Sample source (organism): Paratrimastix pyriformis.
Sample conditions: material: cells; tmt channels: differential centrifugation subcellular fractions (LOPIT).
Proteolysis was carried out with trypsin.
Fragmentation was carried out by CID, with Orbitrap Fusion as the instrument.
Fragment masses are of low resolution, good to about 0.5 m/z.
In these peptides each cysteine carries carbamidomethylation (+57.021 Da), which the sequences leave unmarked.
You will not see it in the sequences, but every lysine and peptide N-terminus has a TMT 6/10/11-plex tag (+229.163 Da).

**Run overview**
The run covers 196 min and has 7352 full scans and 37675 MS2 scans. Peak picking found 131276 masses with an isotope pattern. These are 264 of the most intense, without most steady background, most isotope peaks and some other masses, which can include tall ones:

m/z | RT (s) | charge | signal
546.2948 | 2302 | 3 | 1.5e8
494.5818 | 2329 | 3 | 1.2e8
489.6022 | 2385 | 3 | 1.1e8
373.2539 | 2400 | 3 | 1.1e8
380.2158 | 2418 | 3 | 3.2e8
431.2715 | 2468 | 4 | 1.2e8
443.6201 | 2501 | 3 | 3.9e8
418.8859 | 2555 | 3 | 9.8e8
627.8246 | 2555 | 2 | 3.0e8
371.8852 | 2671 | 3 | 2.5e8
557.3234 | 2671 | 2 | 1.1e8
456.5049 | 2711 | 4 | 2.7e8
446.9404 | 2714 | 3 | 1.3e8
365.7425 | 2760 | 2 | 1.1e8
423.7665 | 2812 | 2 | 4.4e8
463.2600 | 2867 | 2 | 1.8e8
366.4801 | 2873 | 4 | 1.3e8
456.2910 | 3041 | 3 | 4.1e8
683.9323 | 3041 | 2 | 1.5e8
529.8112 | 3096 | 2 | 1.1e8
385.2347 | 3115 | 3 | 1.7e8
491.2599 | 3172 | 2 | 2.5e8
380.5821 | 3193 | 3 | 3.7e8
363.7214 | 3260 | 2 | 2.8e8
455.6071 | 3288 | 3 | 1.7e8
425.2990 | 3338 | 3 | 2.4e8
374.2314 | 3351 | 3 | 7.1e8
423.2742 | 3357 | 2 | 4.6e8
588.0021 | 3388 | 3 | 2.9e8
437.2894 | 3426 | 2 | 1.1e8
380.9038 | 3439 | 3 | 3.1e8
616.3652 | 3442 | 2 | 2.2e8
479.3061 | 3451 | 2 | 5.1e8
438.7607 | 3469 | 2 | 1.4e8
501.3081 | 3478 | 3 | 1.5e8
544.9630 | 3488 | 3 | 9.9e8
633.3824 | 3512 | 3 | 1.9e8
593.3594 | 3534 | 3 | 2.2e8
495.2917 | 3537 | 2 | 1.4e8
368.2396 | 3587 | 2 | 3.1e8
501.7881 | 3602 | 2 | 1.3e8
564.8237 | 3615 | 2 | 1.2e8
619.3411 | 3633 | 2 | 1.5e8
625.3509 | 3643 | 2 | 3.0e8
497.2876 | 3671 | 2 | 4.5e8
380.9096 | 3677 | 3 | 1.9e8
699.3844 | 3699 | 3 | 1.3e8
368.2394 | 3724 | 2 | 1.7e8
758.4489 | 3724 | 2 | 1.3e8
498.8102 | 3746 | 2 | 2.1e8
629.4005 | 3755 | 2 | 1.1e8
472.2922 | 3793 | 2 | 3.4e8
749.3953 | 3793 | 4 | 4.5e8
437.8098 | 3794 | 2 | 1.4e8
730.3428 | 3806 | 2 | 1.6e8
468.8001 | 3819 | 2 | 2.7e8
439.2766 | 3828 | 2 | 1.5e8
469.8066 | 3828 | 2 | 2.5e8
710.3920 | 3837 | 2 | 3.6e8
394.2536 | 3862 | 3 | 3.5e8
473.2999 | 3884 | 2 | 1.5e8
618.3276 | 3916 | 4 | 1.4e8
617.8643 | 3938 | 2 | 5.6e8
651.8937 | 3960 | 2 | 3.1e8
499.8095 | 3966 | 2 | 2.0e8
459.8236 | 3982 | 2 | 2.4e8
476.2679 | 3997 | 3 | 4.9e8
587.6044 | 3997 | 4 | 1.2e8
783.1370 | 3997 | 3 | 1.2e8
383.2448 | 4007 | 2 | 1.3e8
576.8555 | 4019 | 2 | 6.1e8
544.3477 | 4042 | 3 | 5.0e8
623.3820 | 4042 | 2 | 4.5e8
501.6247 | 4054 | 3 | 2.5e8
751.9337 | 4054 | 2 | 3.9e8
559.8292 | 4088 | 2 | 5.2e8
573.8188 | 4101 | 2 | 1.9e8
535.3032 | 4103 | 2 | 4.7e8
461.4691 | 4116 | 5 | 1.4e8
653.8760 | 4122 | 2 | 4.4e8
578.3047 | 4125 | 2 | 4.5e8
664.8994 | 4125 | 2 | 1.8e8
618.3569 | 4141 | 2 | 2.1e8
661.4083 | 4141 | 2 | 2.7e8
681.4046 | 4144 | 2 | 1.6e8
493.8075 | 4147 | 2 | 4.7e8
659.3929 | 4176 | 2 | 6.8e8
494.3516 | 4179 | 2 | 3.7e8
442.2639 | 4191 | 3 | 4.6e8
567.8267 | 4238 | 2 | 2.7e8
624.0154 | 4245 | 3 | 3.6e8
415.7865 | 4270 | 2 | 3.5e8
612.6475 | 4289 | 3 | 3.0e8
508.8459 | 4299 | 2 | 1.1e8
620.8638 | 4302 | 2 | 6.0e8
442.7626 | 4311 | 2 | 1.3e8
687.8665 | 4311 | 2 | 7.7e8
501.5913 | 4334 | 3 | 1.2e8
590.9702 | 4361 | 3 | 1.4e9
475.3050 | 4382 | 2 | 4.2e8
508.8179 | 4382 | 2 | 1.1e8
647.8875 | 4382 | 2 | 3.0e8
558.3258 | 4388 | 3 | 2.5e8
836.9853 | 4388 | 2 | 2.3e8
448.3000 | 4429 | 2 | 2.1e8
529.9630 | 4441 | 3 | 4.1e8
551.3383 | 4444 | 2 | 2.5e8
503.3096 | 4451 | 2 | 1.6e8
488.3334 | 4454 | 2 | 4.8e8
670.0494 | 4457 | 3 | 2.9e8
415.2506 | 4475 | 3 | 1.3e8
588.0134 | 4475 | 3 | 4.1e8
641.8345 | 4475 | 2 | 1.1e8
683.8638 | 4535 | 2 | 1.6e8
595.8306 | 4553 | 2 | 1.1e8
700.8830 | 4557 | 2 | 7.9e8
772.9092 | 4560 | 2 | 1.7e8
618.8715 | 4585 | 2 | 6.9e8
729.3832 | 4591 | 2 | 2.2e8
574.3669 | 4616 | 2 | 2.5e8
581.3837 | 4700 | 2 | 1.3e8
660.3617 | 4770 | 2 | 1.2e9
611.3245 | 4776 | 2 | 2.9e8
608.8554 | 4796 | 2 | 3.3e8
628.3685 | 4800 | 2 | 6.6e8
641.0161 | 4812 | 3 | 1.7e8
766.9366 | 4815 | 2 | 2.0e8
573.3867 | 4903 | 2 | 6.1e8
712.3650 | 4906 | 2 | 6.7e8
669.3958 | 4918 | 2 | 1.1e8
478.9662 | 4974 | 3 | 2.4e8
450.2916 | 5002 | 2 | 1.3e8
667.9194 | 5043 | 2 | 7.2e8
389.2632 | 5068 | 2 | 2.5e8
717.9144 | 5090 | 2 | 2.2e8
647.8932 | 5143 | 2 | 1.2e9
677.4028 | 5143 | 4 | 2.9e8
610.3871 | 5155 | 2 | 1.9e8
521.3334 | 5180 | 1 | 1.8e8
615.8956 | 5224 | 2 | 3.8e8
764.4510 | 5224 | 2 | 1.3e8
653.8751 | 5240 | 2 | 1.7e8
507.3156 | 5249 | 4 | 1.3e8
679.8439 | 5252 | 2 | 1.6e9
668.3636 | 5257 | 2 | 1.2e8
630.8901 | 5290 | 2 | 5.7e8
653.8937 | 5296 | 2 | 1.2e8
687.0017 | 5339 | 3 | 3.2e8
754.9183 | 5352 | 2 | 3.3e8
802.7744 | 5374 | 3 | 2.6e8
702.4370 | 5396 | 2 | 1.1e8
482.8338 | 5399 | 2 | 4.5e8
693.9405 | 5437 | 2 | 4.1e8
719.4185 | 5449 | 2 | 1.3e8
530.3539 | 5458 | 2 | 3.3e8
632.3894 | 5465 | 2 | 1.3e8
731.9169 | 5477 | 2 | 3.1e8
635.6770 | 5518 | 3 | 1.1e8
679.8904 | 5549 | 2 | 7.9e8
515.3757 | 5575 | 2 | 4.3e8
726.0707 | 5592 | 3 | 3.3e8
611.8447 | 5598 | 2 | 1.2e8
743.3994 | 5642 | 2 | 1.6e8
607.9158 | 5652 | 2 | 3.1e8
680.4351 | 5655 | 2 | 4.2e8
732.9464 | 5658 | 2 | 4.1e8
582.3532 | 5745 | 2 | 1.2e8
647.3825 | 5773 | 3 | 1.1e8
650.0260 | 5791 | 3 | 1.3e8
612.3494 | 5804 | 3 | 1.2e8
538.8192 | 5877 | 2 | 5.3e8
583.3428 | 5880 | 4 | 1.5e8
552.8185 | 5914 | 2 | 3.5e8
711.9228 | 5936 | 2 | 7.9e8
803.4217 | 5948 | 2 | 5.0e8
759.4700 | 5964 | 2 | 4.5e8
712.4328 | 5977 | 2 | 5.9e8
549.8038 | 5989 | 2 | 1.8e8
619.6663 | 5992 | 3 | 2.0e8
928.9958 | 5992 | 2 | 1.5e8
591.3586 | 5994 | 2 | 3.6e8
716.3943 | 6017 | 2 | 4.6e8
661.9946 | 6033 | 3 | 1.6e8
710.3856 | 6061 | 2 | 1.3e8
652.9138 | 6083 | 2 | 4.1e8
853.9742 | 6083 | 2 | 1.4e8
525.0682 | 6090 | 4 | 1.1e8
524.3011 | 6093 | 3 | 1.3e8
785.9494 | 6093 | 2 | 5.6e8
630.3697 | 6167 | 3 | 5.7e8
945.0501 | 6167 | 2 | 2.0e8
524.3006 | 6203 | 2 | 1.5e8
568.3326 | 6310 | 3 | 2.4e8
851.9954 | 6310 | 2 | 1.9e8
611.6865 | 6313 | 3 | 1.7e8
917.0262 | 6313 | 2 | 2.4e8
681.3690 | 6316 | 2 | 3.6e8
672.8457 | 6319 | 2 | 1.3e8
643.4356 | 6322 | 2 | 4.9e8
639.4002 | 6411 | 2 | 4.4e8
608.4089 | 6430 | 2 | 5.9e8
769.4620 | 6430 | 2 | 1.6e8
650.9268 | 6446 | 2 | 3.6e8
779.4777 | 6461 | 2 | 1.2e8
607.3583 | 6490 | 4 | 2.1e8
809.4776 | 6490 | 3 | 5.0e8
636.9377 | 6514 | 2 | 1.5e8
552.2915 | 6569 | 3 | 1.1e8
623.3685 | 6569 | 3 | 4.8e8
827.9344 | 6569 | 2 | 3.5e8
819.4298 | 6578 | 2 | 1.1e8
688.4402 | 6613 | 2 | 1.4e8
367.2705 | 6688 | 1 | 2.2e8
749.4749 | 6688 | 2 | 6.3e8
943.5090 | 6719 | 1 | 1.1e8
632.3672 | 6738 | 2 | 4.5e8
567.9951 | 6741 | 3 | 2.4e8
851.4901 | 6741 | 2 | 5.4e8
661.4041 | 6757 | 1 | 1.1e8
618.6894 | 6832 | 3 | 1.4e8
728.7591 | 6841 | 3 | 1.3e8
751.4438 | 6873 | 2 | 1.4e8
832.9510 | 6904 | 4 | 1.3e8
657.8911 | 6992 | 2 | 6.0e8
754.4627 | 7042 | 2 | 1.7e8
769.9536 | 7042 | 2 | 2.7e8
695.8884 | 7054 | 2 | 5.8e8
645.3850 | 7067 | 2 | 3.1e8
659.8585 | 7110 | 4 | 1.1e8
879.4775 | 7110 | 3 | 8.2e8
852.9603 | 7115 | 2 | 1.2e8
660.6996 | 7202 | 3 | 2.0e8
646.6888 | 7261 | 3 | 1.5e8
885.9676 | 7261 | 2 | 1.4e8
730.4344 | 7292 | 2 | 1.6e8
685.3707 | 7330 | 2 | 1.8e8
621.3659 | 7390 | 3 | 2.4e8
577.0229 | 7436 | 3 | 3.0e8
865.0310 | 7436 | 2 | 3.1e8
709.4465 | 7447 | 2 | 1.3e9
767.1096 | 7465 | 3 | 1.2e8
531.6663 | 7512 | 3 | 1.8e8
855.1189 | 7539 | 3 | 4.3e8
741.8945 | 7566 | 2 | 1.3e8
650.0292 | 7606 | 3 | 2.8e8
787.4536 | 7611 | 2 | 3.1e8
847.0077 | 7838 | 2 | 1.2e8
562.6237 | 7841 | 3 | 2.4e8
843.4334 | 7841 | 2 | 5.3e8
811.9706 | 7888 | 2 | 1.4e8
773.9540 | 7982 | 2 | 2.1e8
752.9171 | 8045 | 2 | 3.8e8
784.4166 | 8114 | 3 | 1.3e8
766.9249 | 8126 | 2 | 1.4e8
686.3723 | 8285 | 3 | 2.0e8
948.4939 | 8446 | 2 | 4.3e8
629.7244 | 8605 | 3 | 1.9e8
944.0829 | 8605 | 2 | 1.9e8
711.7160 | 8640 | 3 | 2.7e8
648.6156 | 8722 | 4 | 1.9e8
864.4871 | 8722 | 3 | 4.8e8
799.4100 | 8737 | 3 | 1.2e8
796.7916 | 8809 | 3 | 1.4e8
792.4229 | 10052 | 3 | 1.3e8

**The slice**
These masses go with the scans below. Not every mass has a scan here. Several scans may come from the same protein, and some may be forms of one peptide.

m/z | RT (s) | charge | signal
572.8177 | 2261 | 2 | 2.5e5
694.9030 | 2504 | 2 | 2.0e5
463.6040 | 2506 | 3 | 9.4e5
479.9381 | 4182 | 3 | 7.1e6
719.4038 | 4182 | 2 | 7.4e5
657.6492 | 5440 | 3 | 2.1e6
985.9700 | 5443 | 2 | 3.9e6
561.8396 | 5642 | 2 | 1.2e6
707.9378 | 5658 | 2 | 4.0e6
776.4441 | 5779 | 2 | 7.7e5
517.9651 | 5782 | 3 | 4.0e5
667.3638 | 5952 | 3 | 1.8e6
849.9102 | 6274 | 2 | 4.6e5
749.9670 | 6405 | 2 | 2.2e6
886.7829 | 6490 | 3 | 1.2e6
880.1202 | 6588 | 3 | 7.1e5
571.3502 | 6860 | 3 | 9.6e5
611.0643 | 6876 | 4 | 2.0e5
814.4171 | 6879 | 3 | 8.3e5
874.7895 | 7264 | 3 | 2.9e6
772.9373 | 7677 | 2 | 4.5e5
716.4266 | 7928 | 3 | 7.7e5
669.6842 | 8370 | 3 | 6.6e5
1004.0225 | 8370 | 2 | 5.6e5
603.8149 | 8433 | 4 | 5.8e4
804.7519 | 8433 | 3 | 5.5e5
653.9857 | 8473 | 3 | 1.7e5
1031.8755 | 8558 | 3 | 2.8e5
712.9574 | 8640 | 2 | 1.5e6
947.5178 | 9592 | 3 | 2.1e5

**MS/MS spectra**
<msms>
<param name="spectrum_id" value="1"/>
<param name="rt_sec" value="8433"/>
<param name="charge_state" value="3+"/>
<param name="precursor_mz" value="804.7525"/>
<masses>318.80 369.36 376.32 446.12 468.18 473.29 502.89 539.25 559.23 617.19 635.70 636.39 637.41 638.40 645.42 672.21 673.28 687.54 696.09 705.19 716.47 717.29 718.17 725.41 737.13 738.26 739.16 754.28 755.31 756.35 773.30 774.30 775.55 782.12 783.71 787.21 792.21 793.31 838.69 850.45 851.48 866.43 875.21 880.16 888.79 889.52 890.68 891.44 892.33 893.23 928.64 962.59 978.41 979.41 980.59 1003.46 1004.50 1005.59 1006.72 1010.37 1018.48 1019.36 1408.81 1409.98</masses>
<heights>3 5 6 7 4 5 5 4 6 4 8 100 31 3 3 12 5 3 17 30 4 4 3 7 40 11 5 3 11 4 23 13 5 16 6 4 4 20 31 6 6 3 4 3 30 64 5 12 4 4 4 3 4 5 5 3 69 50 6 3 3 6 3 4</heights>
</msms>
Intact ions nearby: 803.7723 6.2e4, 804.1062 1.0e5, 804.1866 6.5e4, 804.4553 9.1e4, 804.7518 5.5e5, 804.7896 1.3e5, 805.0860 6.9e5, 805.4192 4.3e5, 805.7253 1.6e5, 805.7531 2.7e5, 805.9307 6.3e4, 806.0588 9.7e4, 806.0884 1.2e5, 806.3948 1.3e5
ID: DAESCVIPMGCLLTPYK
Conf.: firm, 99%
Protein: Protein transport protein SEC23 (PAPYR_4049, A0ABQ8UL90)
Explained peaks: y(3) at 636.39, b(7) at 1004.50, b(7) M+1 at 1005.59, y(3) M+1 at 637.41, b(13)++ at 838.69, b(14)++ at 888.79, y(10)++ at 705.19, b(12)-H2O++ or b(12)-NH3++ at 773.30, y(10)-H2O++ at 696.09, b(12)++ at 782.12, b(6) at 891.44, b(11)++ at 725.41, y(1) at 376.32, y(5) at 850.45, y(4)++ at 369.36, y(2) at 539.25, b(6) M+1 at 892.33, b(5) at 792.21, y(3)++ at 318.80, y(10) at 1408.81, b(10)++ at 645.42

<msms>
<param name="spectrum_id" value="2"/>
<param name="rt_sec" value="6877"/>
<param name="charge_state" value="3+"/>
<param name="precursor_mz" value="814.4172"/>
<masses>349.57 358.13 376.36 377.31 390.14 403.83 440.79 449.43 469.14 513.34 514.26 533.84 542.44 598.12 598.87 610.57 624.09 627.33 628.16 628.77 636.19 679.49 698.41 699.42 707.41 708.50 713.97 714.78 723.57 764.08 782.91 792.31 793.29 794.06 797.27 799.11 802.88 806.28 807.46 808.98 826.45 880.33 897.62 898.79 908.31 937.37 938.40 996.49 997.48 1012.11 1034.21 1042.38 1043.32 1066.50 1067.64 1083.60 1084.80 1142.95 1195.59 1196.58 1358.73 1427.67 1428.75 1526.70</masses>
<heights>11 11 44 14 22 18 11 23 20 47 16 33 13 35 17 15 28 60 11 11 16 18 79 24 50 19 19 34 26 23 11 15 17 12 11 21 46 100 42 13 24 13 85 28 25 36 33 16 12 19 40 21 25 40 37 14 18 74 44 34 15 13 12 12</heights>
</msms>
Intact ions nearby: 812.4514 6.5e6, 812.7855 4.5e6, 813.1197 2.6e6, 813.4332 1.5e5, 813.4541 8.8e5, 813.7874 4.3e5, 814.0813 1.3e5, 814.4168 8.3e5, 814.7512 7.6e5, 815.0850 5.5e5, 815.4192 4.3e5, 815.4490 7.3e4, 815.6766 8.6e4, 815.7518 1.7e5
ID: QFMAVMEEYSVAQANHK
Conf.: firm, 99%
Protein: Syntaxin 1A (PAPYR_5039, A0ABQ8UKN6)
Explained peaks: y(6) at 897.62, y(4) at 698.41, y(3) at 627.33, b(4) at 707.41, y(2) at 513.34, y(1) at 376.36, b(8) at 1195.59, b(7) at 1066.50, b(6) at 937.37, b(8)++ at 598.12, b(8) M+1 at 1196.58, y(6) M+1 at 898.79, y(9)++ at 624.09, b(10)++ at 723.57, y(5) at 826.45, y(4) M+1 at 699.42, y(6)++ at 449.43, b(11)-H2O++ at 764.08, y(16)++ at 1042.38, b(4) M+1 at 708.50, y(2) M+1 at 514.26, y(7) at 996.49, b(9) or y(10)-NH3 at 1358.73, y(1) M+1 at 377.31, y(8) at 1083.60, b(10)-H2O at 1427.67, y(8)++ at 542.44, b(11)-H2O at 1526.70, b(10)-H2O M+1 at 1428.75, y(7) M+1 at 997.48, b(1) at 358.13, y(3) M+1 at 628.16

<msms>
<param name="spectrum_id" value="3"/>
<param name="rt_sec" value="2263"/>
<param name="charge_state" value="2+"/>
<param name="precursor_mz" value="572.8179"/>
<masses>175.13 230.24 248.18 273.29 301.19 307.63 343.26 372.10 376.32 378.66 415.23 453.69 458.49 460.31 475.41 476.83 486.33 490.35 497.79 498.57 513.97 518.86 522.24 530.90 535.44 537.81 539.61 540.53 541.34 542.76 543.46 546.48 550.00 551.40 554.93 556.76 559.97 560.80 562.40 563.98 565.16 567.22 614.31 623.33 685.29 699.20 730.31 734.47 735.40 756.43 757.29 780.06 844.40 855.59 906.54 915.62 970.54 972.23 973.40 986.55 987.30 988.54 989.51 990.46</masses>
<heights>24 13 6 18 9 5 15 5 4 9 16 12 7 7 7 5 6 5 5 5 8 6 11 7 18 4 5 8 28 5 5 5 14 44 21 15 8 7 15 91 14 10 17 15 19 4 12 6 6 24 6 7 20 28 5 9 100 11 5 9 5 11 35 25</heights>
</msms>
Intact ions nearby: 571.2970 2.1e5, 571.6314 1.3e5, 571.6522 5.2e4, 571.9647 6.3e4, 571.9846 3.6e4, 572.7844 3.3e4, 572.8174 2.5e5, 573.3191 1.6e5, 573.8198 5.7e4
ID: ANAQAAVDR
Conf.: firm, 99%
Protein: a variant or close relative of Protein kinase domain-containing protein (PAPYR_8957, A0ABQ8UC94)
Explained peaks: b(8) at 970.54, p-H2O++ at 563.98, b(7) at 855.59, b(6) at 756.43, y(1) at 175.13, y(8) at 844.40, b(5) at 685.29, b(4) at 614.31, b(2) at 415.23, y(7) at 730.31, b(1) at 301.19, y(4) at 460.31, b(3) at 486.33, b(6) M+1 at 757.29, y(3)-NH3 at 372.10

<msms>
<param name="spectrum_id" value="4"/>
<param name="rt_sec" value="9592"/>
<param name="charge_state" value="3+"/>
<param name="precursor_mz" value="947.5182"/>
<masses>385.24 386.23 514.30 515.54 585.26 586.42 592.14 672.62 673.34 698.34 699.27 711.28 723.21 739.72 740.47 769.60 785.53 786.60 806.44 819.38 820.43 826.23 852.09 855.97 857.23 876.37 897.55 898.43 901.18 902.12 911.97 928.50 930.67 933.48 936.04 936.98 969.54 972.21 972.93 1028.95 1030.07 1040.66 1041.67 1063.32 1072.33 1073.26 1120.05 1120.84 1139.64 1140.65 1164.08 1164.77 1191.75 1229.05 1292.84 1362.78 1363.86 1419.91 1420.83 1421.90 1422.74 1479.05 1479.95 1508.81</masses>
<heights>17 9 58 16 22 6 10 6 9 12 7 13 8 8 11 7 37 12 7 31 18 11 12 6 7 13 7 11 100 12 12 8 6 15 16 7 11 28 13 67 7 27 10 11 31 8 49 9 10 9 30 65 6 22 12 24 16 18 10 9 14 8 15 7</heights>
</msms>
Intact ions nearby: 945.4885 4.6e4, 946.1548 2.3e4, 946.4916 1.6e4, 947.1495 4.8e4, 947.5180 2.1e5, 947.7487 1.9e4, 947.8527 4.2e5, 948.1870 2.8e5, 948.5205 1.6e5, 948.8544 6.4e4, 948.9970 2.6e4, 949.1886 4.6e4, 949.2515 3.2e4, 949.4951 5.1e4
ID: VMLFVGGPCTAGPGQVAALSLAEPIR
Conf.: firm, 99%
Protein: Protein transport protein SEC23 (PAPYR_4049, A0ABQ8UL90)
Explained peaks: b(16)++ at 901.18, b(19)++ at 1028.95, y(4) at 514.30, y(7) at 785.53, b(5) at 819.38, b(20)++ at 1072.33, b(22)++ at 1164.08, b(18)++ at 972.21, y(10) at 1040.66, b(11) at 1362.78, y(5) at 585.26, b(23)++ at 1229.05, b(5) M+1 at 820.43, b(12) at 1419.91, y(3) at 385.24, b(11) M+1 at 1363.86, b(7) at 933.48, b(6) at 876.37, y(14)++ at 711.28, y(6) at 698.34, y(7) M+1 at 786.60, y(9) at 969.54, y(17)++ at 826.23, b(20)-H2O++ at 1063.32, y(8) at 898.43, y(11) at 1139.64, y(10) M+1 at 1041.67, b(12) M+1 at 1420.83, y(11) M+1 at 1140.65, y(15) at 1479.05, y(15)++ at 739.72, y(6) M+1 at 699.27, y(5) M+1 at 586.42

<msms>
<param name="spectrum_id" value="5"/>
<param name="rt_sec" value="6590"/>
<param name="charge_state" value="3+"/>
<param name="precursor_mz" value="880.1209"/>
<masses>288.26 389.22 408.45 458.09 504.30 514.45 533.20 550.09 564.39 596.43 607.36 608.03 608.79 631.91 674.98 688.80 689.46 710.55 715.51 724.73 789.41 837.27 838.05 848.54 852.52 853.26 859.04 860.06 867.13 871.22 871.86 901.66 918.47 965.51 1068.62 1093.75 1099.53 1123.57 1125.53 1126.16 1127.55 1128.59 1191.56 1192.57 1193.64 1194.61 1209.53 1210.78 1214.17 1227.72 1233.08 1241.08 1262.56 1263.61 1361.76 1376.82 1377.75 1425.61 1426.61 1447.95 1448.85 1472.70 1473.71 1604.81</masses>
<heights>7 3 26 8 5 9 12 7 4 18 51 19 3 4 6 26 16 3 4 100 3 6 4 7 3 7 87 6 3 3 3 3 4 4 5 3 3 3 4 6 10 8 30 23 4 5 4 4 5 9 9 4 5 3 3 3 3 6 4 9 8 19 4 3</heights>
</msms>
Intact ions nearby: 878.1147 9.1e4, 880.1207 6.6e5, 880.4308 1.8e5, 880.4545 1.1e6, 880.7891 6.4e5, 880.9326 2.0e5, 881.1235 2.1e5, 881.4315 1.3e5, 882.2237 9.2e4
ID: LKDVIADYAPEQAM(+15.99)DDVDR
Conf.: firm, 99%
Protein: Uncharacterized protein (PAPYR_10844, A0ABQ8U513)
Explained peaks: b(9)++ at 724.73, b(7)++ at 607.36, y(10) at 1191.56, b(3)++ at 408.45, b(8)++ at 688.80, y(10) M+1 at 1192.57, y(10)++ at 596.43, b(5)++ at 514.45, b(9) at 1447.95, b(18)++ at 1233.08, b(4)++ at 458.09, b(9) M+1 at 1448.85, b(6)++ at 550.09, y(7) at 837.27, y(12) at 1425.61, y(11) at 1262.56, y(4) at 504.30, y(8) at 965.51, y(12) M+1 at 1426.61, b(9)-H2O++ at 715.51, b(16)++ at 1125.53, y(11)++ at 631.91, y(11) M+1 at 1263.61, b(12)++ at 901.66, y(3) at 389.22, b(8) M+1 at 1377.75, b(8) at 1376.82

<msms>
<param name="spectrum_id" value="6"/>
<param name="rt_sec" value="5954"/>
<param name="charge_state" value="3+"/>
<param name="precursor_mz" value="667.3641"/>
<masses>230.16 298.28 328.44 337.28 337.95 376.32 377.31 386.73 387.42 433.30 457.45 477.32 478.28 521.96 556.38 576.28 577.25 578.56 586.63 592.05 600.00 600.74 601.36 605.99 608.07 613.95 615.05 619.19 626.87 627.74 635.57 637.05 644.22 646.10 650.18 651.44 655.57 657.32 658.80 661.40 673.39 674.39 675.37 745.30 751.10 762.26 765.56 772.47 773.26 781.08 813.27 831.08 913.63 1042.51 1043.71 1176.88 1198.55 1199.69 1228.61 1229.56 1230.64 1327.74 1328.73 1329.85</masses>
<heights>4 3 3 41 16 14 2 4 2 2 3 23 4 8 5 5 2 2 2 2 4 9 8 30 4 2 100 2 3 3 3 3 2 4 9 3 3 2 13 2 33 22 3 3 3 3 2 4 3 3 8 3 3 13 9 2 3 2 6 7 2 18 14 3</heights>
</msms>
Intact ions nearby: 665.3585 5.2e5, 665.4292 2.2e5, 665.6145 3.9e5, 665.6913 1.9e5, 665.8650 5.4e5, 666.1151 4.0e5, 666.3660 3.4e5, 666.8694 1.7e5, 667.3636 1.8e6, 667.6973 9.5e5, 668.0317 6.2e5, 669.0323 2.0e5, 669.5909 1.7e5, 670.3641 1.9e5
ID: no reliable match

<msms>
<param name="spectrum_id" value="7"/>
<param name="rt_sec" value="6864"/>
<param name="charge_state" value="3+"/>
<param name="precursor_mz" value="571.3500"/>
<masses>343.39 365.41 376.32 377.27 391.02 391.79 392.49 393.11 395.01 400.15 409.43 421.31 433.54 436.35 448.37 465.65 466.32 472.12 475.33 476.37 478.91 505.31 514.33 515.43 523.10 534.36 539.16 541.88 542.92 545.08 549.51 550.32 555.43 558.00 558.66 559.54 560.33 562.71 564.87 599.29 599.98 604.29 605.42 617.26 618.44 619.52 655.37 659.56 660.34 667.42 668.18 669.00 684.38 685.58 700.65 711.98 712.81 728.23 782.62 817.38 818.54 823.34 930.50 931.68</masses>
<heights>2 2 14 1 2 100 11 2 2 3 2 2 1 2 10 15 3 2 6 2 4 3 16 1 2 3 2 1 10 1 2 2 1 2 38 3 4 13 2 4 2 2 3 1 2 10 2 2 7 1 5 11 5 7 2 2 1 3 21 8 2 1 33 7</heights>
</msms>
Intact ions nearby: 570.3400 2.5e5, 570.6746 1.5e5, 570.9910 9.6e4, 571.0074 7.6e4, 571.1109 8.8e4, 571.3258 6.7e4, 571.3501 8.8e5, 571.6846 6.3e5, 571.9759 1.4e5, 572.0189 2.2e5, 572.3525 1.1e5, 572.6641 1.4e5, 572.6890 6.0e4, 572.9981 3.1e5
ID: TNN(+0.98)GTVLPPLVK
Conf.: fair, 80%
Alternatives: TN(+0.98)NGTVLPPLVK, speculative, 15%
The peaks do not settle the modification site.
Protein: Chaperonin 10 (PAPYR_1229, A0ABQ8USF9)
Explained peaks (first sequence): y(5)++ at 391.79, b(7) at 930.50, y(5) at 782.62, b(8)++ at 514.33, b(7)++ at 465.65, y(1) at 376.32, b(9)++ at 562.71, b(11)++ at 669.00, y(6)++ at 448.37, b(10)++ at 619.52, b(6) at 817.38, y(4) at 685.58, b(7) M+1 at 931.68, y(2) at 475.33, b(4)-H2O at 599.29, b(3) at 560.33, b(8)-H2O++ at 505.31, b(6) M+1 at 818.54, y(2) M+1 at 476.37, y(1) M+1 at 377.27

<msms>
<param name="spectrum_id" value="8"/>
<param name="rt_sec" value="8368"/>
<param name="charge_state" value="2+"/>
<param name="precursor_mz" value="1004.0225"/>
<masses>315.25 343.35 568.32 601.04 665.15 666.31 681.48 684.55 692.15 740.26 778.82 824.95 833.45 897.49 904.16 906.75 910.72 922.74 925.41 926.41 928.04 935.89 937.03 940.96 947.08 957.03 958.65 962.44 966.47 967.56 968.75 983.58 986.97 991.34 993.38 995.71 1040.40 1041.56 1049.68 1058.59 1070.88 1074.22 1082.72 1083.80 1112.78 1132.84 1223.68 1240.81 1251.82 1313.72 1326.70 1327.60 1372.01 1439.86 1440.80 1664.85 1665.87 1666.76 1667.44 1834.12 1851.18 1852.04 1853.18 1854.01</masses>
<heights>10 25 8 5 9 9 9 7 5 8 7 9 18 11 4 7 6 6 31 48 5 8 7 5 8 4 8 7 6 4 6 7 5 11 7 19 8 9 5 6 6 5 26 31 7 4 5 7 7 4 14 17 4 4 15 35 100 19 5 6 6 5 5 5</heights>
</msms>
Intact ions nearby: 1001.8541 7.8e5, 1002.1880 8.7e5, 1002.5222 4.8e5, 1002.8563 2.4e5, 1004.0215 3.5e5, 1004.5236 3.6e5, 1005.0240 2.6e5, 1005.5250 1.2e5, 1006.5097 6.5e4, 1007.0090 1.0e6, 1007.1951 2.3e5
ID: LPQLSQADFLGCLCR
Conf.: firm, 99%
Protein: Nuclear pore complex protein (PAPYR_5333, A0ABQ8UJ38)
Explained peaks: y(14) at 1664.85, y(7) at 925.41, b(8) at 1082.72, b(1) at 343.35, y(11) at 1326.70, a(1) at 315.25, y(5) at 665.15, b(4) at 681.48, y(8) at 1040.40, b(3) at 568.32, y(12) at 1439.86

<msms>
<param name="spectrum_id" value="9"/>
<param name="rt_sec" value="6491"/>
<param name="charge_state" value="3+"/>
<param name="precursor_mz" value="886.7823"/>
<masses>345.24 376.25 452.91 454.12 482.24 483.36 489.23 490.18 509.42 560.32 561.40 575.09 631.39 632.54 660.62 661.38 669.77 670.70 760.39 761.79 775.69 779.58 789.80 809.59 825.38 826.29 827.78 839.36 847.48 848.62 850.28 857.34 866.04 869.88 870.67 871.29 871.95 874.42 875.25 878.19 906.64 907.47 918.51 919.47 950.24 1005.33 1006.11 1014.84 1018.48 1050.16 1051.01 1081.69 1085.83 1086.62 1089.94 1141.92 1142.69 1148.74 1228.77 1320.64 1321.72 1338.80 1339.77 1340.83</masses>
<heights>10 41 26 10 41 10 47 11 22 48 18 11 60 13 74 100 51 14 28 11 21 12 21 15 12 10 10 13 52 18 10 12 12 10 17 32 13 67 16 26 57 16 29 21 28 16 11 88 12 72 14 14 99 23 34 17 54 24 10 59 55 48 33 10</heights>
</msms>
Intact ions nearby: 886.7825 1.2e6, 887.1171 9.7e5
ID: DHPPVELMGDPCYASEAALK
Conf.: firm, 99%
Protein: Protein kinase domain-containing protein (PAPYR_8957, A0ABQ8UC94)
Explained peaks: b(18)++ at 1085.83, b(16)++ at 1014.84, b(10)++ at 660.62, b(17)++ at 1050.16, y(4) at 631.39, b(10) at 1320.64, b(14)++ at 906.64, b(10) M+1 at 1321.72, y(6) at 847.48, y(10)++ at 669.77, y(10) at 1338.80, y(3) at 560.32, y(2) at 489.23, y(1) at 376.25, b(2) at 482.24, y(10) M+1 at 1339.77, b(13)++ at 871.29, y(7) at 918.51, y(5) at 760.39, b(15)++ at 950.24, b(6)++ at 452.91, y(14)++ at 878.19, b(7)++ at 509.42, b(12)++ at 789.80, y(7) M+1 at 919.47, y(3) M+1 at 561.40, y(6) M+1 at 848.62, b(19)++ at 1141.92, y(8) at 1081.69, y(4) M+1 at 632.54, y(2) M+1 at 490.18, b(1) at 345.24, b(2) M+1 at 483.36

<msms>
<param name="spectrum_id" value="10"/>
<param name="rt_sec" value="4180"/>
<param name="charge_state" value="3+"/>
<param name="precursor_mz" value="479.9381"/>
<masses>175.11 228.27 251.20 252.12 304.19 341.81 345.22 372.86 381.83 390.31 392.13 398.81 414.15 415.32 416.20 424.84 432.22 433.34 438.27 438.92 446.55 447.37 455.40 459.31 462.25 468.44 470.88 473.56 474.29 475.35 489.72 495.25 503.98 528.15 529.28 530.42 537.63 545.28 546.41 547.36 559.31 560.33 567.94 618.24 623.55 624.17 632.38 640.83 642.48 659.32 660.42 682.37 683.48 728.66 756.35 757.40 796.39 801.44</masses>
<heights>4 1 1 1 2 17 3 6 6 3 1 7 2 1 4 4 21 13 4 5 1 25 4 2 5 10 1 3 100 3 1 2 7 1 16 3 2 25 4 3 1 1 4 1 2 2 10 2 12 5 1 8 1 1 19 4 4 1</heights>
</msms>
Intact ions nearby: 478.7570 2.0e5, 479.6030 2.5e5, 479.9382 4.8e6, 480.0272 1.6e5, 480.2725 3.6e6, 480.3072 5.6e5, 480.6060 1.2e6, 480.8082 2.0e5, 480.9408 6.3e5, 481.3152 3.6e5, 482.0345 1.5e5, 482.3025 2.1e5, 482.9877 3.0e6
ID: DAILNHLQER
Conf.: firm, 99%
Protein: Syntaxin 1A (PAPYR_5039, A0ABQ8UKN6)
Explained peaks: p-H2O+++ at 474.29, y(4) at 545.28, b(6)++ at 447.37, y(3) at 432.22, b(5) at 756.35, y(5)++ or y(8)+++ at 341.81, b(3) at 529.28, b(4) at 642.48, b(9)++ at 632.38, y(5) at 682.37, b(7)++ at 503.98, y(6)++ at 398.81, y(4) M+1 at 546.41, y(6) at 796.39, y(7)++ at 455.40, b(5) M+1 at 757.40, b(6)-H2O++ at 438.27, b(8)++ at 567.94, y(1) at 175.11, b(2) at 416.20, b(3) M+1 at 530.42, b(1) at 345.22, y(2) at 304.19, y(5) M+1 at 683.48

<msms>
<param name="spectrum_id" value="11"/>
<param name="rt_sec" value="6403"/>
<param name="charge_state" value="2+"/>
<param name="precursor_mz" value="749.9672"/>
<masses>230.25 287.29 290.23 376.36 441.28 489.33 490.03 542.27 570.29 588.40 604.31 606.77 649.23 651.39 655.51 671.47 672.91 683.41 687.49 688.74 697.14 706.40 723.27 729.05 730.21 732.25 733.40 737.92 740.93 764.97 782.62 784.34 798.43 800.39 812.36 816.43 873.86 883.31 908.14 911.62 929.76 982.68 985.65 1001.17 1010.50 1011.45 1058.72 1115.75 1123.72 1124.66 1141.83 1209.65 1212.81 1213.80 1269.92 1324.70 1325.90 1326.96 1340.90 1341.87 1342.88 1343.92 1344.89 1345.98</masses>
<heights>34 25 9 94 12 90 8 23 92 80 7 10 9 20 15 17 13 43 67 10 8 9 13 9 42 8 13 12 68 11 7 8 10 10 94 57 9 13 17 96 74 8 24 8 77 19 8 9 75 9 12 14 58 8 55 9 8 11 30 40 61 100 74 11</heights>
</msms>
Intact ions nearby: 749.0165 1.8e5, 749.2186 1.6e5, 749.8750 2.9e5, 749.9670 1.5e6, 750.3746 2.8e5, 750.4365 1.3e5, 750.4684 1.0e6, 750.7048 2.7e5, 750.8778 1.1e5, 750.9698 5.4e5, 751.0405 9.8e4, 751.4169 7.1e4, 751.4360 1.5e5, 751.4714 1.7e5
ID: GPGEIEVVLK
Conf.: firm, 99%
Protein: Protein kinase domain-containing protein (PAPYR_8957, A0ABQ8UC94)
Explained peaks: b(7) at 911.62, y(1) at 376.36, b(6) at 812.36, b(4) at 570.29, y(2) at 489.33, y(3) at 588.40, b(8) at 1010.50, b(9) at 1123.72, y(6) at 929.76, p-H2O++ at 740.93, y(4) at 687.49, y(9) at 1212.81, y(5) at 816.43, b(5) at 683.41, b(1) at 287.29, a(4) at 542.27, b(8) M+1 at 1011.45, b(3) at 441.28, y(8) at 1115.75, b(9) M+1 at 1124.66, y(9) M+1 at 1213.80, y(7) at 1058.72

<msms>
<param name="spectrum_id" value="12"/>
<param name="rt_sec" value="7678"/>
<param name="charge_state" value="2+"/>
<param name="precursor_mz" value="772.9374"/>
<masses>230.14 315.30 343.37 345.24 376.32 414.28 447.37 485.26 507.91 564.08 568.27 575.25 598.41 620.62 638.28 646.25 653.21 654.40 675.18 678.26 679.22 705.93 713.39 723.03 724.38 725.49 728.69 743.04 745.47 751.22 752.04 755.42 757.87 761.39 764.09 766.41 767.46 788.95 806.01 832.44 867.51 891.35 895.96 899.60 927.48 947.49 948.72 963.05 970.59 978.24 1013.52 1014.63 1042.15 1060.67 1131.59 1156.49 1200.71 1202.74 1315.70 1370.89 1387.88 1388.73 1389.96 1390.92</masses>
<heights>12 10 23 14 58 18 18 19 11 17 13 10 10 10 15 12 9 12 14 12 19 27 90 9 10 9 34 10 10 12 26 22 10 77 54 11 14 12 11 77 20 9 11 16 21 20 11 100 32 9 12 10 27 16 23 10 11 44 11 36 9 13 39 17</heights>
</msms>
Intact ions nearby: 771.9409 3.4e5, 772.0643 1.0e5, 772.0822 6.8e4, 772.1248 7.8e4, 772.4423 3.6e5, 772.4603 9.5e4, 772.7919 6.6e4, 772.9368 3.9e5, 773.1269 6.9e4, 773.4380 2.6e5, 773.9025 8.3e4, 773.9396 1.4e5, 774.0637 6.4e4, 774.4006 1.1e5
ID: LAALDSVAWVDR
Conf.: firm, 99%
Protein: Uncharacterized protein (PAPYR_9412, A0ABQ8U8H8)
Explained peaks: b(5) at 713.39, y(7) at 832.44, p-H2O++ at 764.09, y(11) at 1202.74, b(11) at 1370.89, b(8) at 970.59, b(1) at 343.37, y(10) at 1131.59, y(8) at 947.49, b(3) at 485.26, b(2) at 414.28, y(9) at 1060.67, b(7) at 899.60, y(5) at 646.25, y(6) at 745.47, y(4) at 575.25, a(1) at 315.30, b(4) at 598.41

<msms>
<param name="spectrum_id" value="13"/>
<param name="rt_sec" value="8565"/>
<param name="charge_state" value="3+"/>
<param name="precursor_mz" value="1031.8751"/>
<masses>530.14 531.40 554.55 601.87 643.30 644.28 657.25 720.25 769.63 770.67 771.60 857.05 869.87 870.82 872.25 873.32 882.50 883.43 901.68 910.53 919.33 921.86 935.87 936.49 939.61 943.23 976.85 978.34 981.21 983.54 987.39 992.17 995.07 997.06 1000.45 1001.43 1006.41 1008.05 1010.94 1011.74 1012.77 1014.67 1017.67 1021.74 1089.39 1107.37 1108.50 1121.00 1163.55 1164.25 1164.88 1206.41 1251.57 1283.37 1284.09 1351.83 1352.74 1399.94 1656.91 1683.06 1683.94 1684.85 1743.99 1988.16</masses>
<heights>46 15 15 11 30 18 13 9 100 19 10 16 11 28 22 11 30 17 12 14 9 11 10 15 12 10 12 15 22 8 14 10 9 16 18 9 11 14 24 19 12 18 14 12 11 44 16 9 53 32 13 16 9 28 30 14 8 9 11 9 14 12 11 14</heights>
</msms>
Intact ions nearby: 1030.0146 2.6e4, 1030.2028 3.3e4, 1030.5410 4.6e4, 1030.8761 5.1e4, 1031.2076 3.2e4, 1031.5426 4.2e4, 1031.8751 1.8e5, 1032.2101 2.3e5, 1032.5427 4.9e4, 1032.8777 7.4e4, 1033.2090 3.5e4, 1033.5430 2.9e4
ID: ALTQPPVALDYEQSPFPGALPAAPEER
Conf.: good, 90%
Protein: Nuclear pore complex protein (PAPYR_5333, A0ABQ8UJ38)
Explained peaks: y(7) at 769.63, b(20)++ at 1163.55, y(4) at 530.14, y(11) at 1107.37, y(8) at 882.50, b(4) at 643.30, b(14)++ at 872.25, y(7) M+1 at 770.67, y(8) M+1 at 883.43, y(11) M+1 at 1108.50, y(11)++ at 554.55, b(7) or y(9)-NH3 at 936.49, y(13) at 1351.83, y(18)++ at 987.39, y(14)++ at 720.25, y(13) M+1 at 1352.74

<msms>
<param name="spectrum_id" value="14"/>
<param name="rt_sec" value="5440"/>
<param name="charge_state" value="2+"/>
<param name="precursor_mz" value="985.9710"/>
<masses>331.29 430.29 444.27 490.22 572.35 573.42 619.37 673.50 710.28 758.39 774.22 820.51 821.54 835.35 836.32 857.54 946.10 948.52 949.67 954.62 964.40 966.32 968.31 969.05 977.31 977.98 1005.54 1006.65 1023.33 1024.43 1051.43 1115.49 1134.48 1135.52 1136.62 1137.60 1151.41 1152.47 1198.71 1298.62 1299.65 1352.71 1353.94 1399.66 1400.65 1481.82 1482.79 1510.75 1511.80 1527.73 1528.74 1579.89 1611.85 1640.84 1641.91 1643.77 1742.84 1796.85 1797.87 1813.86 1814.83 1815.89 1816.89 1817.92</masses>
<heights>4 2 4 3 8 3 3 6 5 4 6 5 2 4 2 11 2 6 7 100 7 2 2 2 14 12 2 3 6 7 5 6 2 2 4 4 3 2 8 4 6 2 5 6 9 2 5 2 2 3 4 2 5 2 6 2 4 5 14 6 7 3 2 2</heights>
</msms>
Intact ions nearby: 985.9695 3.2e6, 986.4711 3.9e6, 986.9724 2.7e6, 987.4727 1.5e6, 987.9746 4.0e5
ID: TLQTFQGMSEEEADR
Conf.: firm, 99%
Protein: Syntaxin 1A (PAPYR_5039, A0ABQ8UKN6)
Explained peaks: p-H2O++ at 977.31, b(3) at 572.35, b(6) at 948.52, y(9) at 1023.33, b(4) at 673.50, y(12) at 1399.66, b(14) at 1796.85, b(5) at 820.51, b(1) at 331.29, b(2) at 444.27, y(11) at 1298.62, b(8) at 1136.62, y(7) at 835.35, y(4) at 490.22, y(5) at 619.37, y(10) at 1151.41, y(13) at 1527.73, b(3) M+1 at 573.42, y(10) M+1 at 1152.47, b(10) at 1352.71, y(8) at 966.32, b(5) M+1 at 821.54, y(10)-NH3 at 1134.48, b(11) at 1481.82, y(14) at 1640.84, b(7) at 1005.54, y(7) M+1 at 836.32

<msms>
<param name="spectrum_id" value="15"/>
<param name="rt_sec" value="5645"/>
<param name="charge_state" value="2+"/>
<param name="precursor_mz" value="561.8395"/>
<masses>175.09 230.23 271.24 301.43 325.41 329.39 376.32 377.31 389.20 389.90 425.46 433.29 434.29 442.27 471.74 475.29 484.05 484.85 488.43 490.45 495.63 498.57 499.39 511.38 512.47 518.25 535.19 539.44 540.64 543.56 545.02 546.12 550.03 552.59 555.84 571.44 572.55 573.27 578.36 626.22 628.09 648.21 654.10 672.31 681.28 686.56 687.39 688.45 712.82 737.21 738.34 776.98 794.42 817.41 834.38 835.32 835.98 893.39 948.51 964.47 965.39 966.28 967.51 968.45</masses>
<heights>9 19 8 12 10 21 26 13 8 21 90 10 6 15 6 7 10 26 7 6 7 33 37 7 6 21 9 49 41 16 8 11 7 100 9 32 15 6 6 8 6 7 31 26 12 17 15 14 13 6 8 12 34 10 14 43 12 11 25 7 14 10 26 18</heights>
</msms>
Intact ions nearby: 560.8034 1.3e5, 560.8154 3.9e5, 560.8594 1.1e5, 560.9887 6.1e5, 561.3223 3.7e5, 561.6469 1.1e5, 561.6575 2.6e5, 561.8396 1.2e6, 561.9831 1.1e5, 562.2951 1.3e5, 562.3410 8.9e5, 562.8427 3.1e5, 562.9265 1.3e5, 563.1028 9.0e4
ID: VLETYLR
Conf.: firm, 99%
Protein: Cytoplasmic dynein 2 heavy chain 1 (PAPYR_7166, A0ABQ8UF30)
Explained peaks: b(5) at 835.32, y(6) at 794.42, b(3) at 571.44, b(4) at 672.31, b(6) at 948.51, b(1) at 329.39, b(3) M+1 at 572.55, b(2) at 442.27, y(5) at 681.28, b(5)-H2O at 817.41, y(3)-H2O at 433.29, y(1) at 175.09, y(4)-NH3 at 535.19, y(2)-NH3 at 271.24

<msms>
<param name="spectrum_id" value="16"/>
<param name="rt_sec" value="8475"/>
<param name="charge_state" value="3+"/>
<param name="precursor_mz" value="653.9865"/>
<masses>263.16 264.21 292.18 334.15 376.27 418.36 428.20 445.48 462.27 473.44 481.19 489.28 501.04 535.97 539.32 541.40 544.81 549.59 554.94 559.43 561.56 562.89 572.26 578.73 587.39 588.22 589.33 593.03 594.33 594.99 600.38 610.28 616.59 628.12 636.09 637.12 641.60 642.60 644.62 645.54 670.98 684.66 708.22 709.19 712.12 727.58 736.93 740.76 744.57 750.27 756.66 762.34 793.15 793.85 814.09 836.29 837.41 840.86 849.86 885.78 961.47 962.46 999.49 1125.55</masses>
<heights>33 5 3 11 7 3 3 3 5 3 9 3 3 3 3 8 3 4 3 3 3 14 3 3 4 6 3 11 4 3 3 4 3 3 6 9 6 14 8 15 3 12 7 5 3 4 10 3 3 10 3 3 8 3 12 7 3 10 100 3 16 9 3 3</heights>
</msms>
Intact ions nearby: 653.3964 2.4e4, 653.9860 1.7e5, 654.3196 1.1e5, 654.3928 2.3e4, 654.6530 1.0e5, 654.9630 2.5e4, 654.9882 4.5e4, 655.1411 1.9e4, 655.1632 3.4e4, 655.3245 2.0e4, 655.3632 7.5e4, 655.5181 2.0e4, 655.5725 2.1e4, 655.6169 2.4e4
ID: unknown

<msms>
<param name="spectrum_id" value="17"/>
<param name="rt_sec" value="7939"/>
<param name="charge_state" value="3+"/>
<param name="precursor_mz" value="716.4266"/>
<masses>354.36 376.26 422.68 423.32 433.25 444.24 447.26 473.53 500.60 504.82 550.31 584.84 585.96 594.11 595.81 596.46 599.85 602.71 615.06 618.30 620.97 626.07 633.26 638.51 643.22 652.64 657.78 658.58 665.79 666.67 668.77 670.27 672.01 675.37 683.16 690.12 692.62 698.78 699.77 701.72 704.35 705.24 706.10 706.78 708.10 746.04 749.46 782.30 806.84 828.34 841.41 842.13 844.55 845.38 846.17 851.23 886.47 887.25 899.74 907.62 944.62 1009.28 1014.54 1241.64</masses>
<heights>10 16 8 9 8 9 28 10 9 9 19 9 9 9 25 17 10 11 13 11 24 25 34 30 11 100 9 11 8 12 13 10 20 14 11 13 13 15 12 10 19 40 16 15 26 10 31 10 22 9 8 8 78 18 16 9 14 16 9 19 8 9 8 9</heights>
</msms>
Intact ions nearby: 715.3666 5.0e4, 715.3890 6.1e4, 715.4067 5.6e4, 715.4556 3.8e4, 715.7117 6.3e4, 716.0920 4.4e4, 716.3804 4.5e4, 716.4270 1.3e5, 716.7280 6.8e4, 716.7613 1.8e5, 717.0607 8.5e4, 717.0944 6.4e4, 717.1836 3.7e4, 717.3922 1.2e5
ID: NLHLVTPWLPELEK
Conf.: good, 85%
Protein: Cytoplasmic dynein 2 heavy chain 1 (PAPYR_7166, A0ABQ8UF30)
Explained peaks: b(9)++ at 652.64, y(5) at 844.55, b(8)++ at 595.81, y(8)++ at 620.97, b(6) at 907.62, y(5) M+1 at 845.38, y(1) at 376.26, b(13)++ at 886.47, y(3) at 618.30, b(4)++ at 354.36

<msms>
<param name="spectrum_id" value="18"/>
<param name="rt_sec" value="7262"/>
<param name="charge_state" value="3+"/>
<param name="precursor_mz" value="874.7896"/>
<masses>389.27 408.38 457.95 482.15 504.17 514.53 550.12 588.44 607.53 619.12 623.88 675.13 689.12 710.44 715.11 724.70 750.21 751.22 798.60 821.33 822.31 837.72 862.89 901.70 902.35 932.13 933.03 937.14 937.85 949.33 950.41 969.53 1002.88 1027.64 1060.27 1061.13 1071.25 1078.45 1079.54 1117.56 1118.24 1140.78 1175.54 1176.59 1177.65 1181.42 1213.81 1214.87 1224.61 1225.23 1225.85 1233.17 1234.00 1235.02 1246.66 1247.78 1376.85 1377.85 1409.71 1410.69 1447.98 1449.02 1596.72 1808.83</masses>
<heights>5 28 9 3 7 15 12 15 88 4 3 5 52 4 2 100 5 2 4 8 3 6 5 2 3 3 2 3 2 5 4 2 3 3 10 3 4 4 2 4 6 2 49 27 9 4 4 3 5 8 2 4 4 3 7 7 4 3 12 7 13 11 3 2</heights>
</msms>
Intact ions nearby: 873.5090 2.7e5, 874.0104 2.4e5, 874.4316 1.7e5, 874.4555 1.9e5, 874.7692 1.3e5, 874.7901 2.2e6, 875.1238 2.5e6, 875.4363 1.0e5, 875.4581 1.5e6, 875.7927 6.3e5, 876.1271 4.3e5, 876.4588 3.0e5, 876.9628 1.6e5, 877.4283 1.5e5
Against scan 5, the neutral mass is about 15.99 Da lighter. The peaks in common include scan 5's b(7)++, b(8), b(8)++, b(9), b(9)++, b(12)++, y(3) and y(4). Shifted by that mass, divided by the ion's charge: that scan's b(16)++ to 1117.56, b(18)++ to 1224.61, y(7) to 821.33, y(8) to 949.33, y(10) to 1175.54.
ID: LKDVIADYAPEQAMDDVDR
Conf.: firm, 99%
Protein: Uncharacterized protein (PAPYR_10844, A0ABQ8U513)
Explained peaks: b(9)++ at 724.70, b(7)++ at 607.53, b(8)++ at 689.12, y(10) at 1175.54, b(3)++ at 408.38, y(10) M+1 at 1176.59, b(5)++ at 514.53, y(10)++ at 588.44, b(9) at 1447.98, y(12) at 1409.71, b(6)++ at 550.12, b(9) M+1 at 1449.02, b(15)++ at 1060.27, b(4)++ at 457.95, y(7) at 821.33, y(4) at 504.17, y(11) at 1246.66, y(12) M+1 at 1410.69, y(11) M+1 at 1247.78, b(11)++ at 837.72, b(18)++ at 1224.61, y(8) at 949.33, y(3) at 389.27, y(6) at 750.21, b(8) at 1376.85, b(7) at 1213.81, b(16)++ at 1117.56, y(9) at 1078.45, b(7) M+1 at 1214.87, b(14)++ at 1002.88, y(7) M+1 at 822.31, b(13)++ at 937.14, b(8) M+1 at 1377.85, y(11)++ at 623.88, b(5) at 1027.64, y(18)++ at 1140.78, y(9) M+1 at 1079.54, y(6) M+1 at 751.22, b(12)++ at 901.70

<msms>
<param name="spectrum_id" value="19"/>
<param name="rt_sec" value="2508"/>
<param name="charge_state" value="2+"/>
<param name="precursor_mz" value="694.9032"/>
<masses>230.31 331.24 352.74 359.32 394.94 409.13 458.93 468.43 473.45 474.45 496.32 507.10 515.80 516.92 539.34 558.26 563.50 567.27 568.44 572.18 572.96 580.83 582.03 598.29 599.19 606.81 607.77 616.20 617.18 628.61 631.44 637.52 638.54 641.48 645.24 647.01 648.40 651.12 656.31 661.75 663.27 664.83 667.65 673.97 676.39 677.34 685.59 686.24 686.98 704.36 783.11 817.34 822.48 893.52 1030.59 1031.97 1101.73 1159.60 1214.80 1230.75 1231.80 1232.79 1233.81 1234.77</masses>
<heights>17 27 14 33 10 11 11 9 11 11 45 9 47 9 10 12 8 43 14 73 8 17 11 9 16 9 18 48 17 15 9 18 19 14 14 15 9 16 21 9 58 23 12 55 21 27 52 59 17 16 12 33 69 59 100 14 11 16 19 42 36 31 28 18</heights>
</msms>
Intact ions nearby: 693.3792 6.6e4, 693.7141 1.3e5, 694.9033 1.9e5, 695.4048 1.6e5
ID: EHAHIVNLAR
Conf.: firm, 99%
Protein: Nuclear pore complex protein (PAPYR_5333, A0ABQ8UJ38)
Explained peaks: y(9) at 1030.59, y(5) at 572.18, y(7) at 822.48, p-H2O++ at 686.24, y(8) at 893.52, y(6) at 685.59, y(9)++ or b(7)++ at 515.80, b(2) at 496.32, b(3) at 567.27, y(3) or b(1) at 359.32, b(5) at 817.34, a(1) at 331.24, a(4) at 676.39, b(9) at 1214.80, b(4) at 704.36, b(3) M+1 at 568.44, y(4) at 473.45, a(3) at 539.34, a(2) at 468.43

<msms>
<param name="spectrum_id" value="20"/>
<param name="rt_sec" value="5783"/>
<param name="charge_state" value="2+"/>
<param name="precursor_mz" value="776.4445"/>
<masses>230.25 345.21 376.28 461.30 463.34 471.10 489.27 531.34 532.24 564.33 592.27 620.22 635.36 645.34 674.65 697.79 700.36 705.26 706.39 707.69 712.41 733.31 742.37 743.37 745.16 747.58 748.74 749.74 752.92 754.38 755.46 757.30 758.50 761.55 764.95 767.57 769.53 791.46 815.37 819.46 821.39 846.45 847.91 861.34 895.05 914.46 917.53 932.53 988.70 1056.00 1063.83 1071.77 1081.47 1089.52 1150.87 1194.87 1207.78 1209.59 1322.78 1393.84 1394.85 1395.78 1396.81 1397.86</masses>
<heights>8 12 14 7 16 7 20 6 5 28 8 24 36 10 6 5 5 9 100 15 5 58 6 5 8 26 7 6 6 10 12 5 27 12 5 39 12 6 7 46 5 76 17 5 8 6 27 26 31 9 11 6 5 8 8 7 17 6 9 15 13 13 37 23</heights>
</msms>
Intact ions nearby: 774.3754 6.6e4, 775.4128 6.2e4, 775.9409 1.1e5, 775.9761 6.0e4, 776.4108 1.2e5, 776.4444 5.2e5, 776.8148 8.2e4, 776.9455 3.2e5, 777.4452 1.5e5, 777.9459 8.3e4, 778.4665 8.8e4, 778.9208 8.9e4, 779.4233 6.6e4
ID: DGSMLIAATSK
Conf.: firm, 99%
Protein: Target of rapamycin complex subunit LST8 (PAPYR_3252, A0ABQ8UTC4)
Explained peaks: y(5) at 706.39, b(6) at 846.45, b(5) at 733.31, y(6) at 819.46, p-H2O++ at 767.57, y(4) at 635.36, b(8) at 988.70, y(3) at 564.33, b(7) at 917.53, y(7) at 932.53, b(4) at 620.22, b(3) at 489.27, y(10) at 1207.78, y(2) at 463.34, y(1) at 376.28, b(1) at 345.21, y(8) at 1063.83, a(4) at 592.27, b(9) at 1089.52, a(3) at 461.30, b(3)-H2O at 471.10

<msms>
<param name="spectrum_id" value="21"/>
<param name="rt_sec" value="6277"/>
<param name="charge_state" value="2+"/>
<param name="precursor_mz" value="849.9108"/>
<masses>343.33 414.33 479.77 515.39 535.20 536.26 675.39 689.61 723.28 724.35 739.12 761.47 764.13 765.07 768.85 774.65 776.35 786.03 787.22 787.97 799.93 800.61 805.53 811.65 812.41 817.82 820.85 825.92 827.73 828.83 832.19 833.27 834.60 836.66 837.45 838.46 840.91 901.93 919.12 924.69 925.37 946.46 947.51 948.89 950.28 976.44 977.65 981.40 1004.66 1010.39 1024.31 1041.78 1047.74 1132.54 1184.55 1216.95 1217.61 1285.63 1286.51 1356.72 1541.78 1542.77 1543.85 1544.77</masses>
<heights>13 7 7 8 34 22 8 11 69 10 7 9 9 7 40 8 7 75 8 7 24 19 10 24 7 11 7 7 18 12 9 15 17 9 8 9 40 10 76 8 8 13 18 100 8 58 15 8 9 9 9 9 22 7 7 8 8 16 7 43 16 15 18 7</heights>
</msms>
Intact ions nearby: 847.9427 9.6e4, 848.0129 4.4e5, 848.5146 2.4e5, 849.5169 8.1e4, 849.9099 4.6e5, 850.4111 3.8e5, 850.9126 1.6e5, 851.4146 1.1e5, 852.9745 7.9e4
ID: IATCWDSSWSTR
Conf.: firm, 99%
Protein: Cytoplasmic dynein 2 heavy chain 1 (PAPYR_7166, A0ABQ8UF30)
Explained peaks: y(6) at 723.28, b(6) at 976.44, y(11) at 1356.72, p-H2O++ at 840.91, y(10) at 1285.63, b(1) at 343.33, y(6) M+1 at 724.35, y(7) at 838.46, y(8) at 1024.31, b(3) at 515.39, b(4) at 675.39, y(9) at 1184.55, b(8)-H2O at 1132.54, b(2) at 414.33, y(10) M+1 at 1286.51

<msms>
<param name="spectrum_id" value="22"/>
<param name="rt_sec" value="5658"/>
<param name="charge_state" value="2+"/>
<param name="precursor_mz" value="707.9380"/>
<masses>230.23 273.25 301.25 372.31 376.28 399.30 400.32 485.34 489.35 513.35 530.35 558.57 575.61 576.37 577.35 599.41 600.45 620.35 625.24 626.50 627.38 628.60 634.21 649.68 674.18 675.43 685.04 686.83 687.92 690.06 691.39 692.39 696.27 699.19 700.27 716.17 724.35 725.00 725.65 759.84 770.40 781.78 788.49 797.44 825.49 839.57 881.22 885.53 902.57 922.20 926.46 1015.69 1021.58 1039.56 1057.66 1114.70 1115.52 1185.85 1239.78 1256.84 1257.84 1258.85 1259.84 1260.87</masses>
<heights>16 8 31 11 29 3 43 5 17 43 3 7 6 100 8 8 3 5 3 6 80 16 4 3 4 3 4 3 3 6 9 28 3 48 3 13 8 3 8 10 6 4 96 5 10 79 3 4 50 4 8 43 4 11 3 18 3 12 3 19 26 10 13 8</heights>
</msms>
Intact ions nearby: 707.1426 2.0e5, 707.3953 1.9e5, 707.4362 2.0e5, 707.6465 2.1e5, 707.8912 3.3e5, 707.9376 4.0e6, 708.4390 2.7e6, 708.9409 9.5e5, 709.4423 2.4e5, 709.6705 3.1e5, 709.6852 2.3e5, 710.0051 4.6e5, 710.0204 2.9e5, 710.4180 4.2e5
ID: AVLNPDSLK
Conf.: firm, 99%
Protein: Nuclear pore complex protein (PAPYR_5333, A0ABQ8UJ38)
Explained peaks: y(3) at 576.37, y(5) at 788.49, b(4) at 627.38, b(6) at 839.57, y(6) at 902.57, p-H2O++ at 699.19, y(7) at 1015.69, b(2) at 400.32, b(3) at 513.35, b(1) at 301.25, y(1) at 376.28, y(8) at 1114.70, y(2) at 489.35, a(2) at 372.31, b(8) at 1039.56, y(4) at 691.39, y(3) M+1 at 577.35, b(5) at 724.35, b(7) at 926.46, a(1) at 273.25, a(4) at 599.41, y(5)-H2O at 770.40, a(3) at 485.34, b(8)-H2O at 1021.58, y(6)-NH3 at 885.53, y(8) M+1 at 1115.52

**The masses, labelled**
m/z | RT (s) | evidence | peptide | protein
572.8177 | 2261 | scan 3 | ANAQAAVDR | a variant or close relative of Protein kinase domain-containing protein (A0ABQ8UC94)
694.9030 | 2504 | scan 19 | EHAHIVNLAR | Nuclear pore complex protein (A0ABQ8UJ38)
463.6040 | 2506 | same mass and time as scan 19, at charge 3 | EHAHIVNLAR | Nuclear pore complex protein (A0ABQ8UJ38)
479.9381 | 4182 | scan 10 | DAILNHLQER | Syntaxin 1A (A0ABQ8UKN6)
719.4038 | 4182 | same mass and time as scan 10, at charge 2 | DAILNHLQER | Syntaxin 1A (A0ABQ8UKN6)
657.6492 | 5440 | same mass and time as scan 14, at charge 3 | TLQTFQGMSEEEADR | Syntaxin 1A (A0ABQ8UKN6)
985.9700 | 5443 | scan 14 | TLQTFQGMSEEEADR | Syntaxin 1A (A0ABQ8UKN6)
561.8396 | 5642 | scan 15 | VLETYLR | Cytoplasmic dynein 2 heavy chain 1 (A0ABQ8UF30)
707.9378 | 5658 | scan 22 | AVLNPDSLK | Nuclear pore complex protein (A0ABQ8UJ38)
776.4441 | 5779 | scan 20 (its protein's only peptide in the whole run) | DGSMLIAATSK | Target of rapamycin complex subunit LST8 (A0ABQ8UTC4) (rests on one peptide)
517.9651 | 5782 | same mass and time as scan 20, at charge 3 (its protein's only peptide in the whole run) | DGSMLIAATSK | Target of rapamycin complex subunit LST8 (A0ABQ8UTC4) (rests on one peptide)
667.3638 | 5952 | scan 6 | unlabelled | -
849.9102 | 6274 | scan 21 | IATCWDSSWSTR | Cytoplasmic dynein 2 heavy chain 1 (A0ABQ8UF30)
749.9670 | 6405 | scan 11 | GPGEIEVVLK | Protein kinase domain-containing protein (A0ABQ8UC94)
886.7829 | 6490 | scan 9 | DHPPVELMGDPCYASEAALK | Protein kinase domain-containing protein (A0ABQ8UC94)
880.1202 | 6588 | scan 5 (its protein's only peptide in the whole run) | LKDVIADYAPEQAM(+15.99)DDVDR | Uncharacterized protein (A0ABQ8U513) (rests on one peptide)
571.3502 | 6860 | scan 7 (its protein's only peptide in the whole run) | TNN(+0.98)GTVLPPLVK (site uncertain) | Chaperonin 10 (A0ABQ8USF9) (rests on one peptide)
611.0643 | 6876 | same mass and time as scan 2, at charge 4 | QFMAVMEEYSVAQANHK | Syntaxin 1A (A0ABQ8UKN6)
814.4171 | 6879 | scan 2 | QFMAVMEEYSVAQANHK | Syntaxin 1A (A0ABQ8UKN6)
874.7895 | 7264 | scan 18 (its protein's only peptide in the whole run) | LKDVIADYAPEQAMDDVDR | Uncharacterized protein (A0ABQ8U513) (rests on one peptide)
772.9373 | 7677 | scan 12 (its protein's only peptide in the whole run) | LAALDSVAWVDR | Uncharacterized protein (A0ABQ8U8H8) (rests on one peptide)
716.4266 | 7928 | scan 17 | NLHLVTPWLPELEK | Cytoplasmic dynein 2 heavy chain 1 (A0ABQ8UF30)
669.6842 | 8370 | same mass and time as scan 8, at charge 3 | LPQLSQADFLGCLCR | Nuclear pore complex protein (A0ABQ8UJ38)
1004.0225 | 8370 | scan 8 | LPQLSQADFLGCLCR | Nuclear pore complex protein (A0ABQ8UJ38)
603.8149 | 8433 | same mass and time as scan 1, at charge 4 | DAESCVIPMGCLLTPYK | Protein transport protein SEC23 (A0ABQ8UL90)
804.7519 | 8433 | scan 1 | DAESCVIPMGCLLTPYK | Protein transport protein SEC23 (A0ABQ8UL90)
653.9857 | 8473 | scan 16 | unlabelled | -
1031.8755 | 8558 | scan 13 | ALTQPPVALDYEQSPFPGALPAAPEER | Nuclear pore complex protein (A0ABQ8UJ38)
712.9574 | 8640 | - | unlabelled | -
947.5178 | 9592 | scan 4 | VMLFVGGPCTAGPGQVAALSLAEPIR | Protein transport protein SEC23 (A0ABQ8UL90)

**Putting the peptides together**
- Scans 1 and 4: 2 peptides of Protein transport protein SEC23 (PAPYR_4049, A0ABQ8UL90). These scans cover residues 24-40 and 266-291 of its 732 residues.
- Scans 2, 10 and 14: 3 peptides of Syntaxin 1A (PAPYR_5039, A0ABQ8UKN6). These scans cover residues 132-148, 158-172 and 191-200 of its 294 residues.
- Scans 3, 9 and 11: 3 peptides of Protein kinase domain-containing protein (PAPYR_8957, A0ABQ8UC94) or of its close relatives.
- Scans 8, 13, 19 and 22: 4 peptides of Nuclear pore complex protein (PAPYR_5333, A0ABQ8UJ38). These scans cover residues 686-695, 740-766, 1254-1262 and 1655-1669 of its 1685 residues.
- Scans 15, 17 and 21: 3 peptides of Cytoplasmic dynein 2 heavy chain 1 (PAPYR_7166, A0ABQ8UF30). These scans cover residues 662-675, 934-940 and 1314-1325 of its 1428 residues.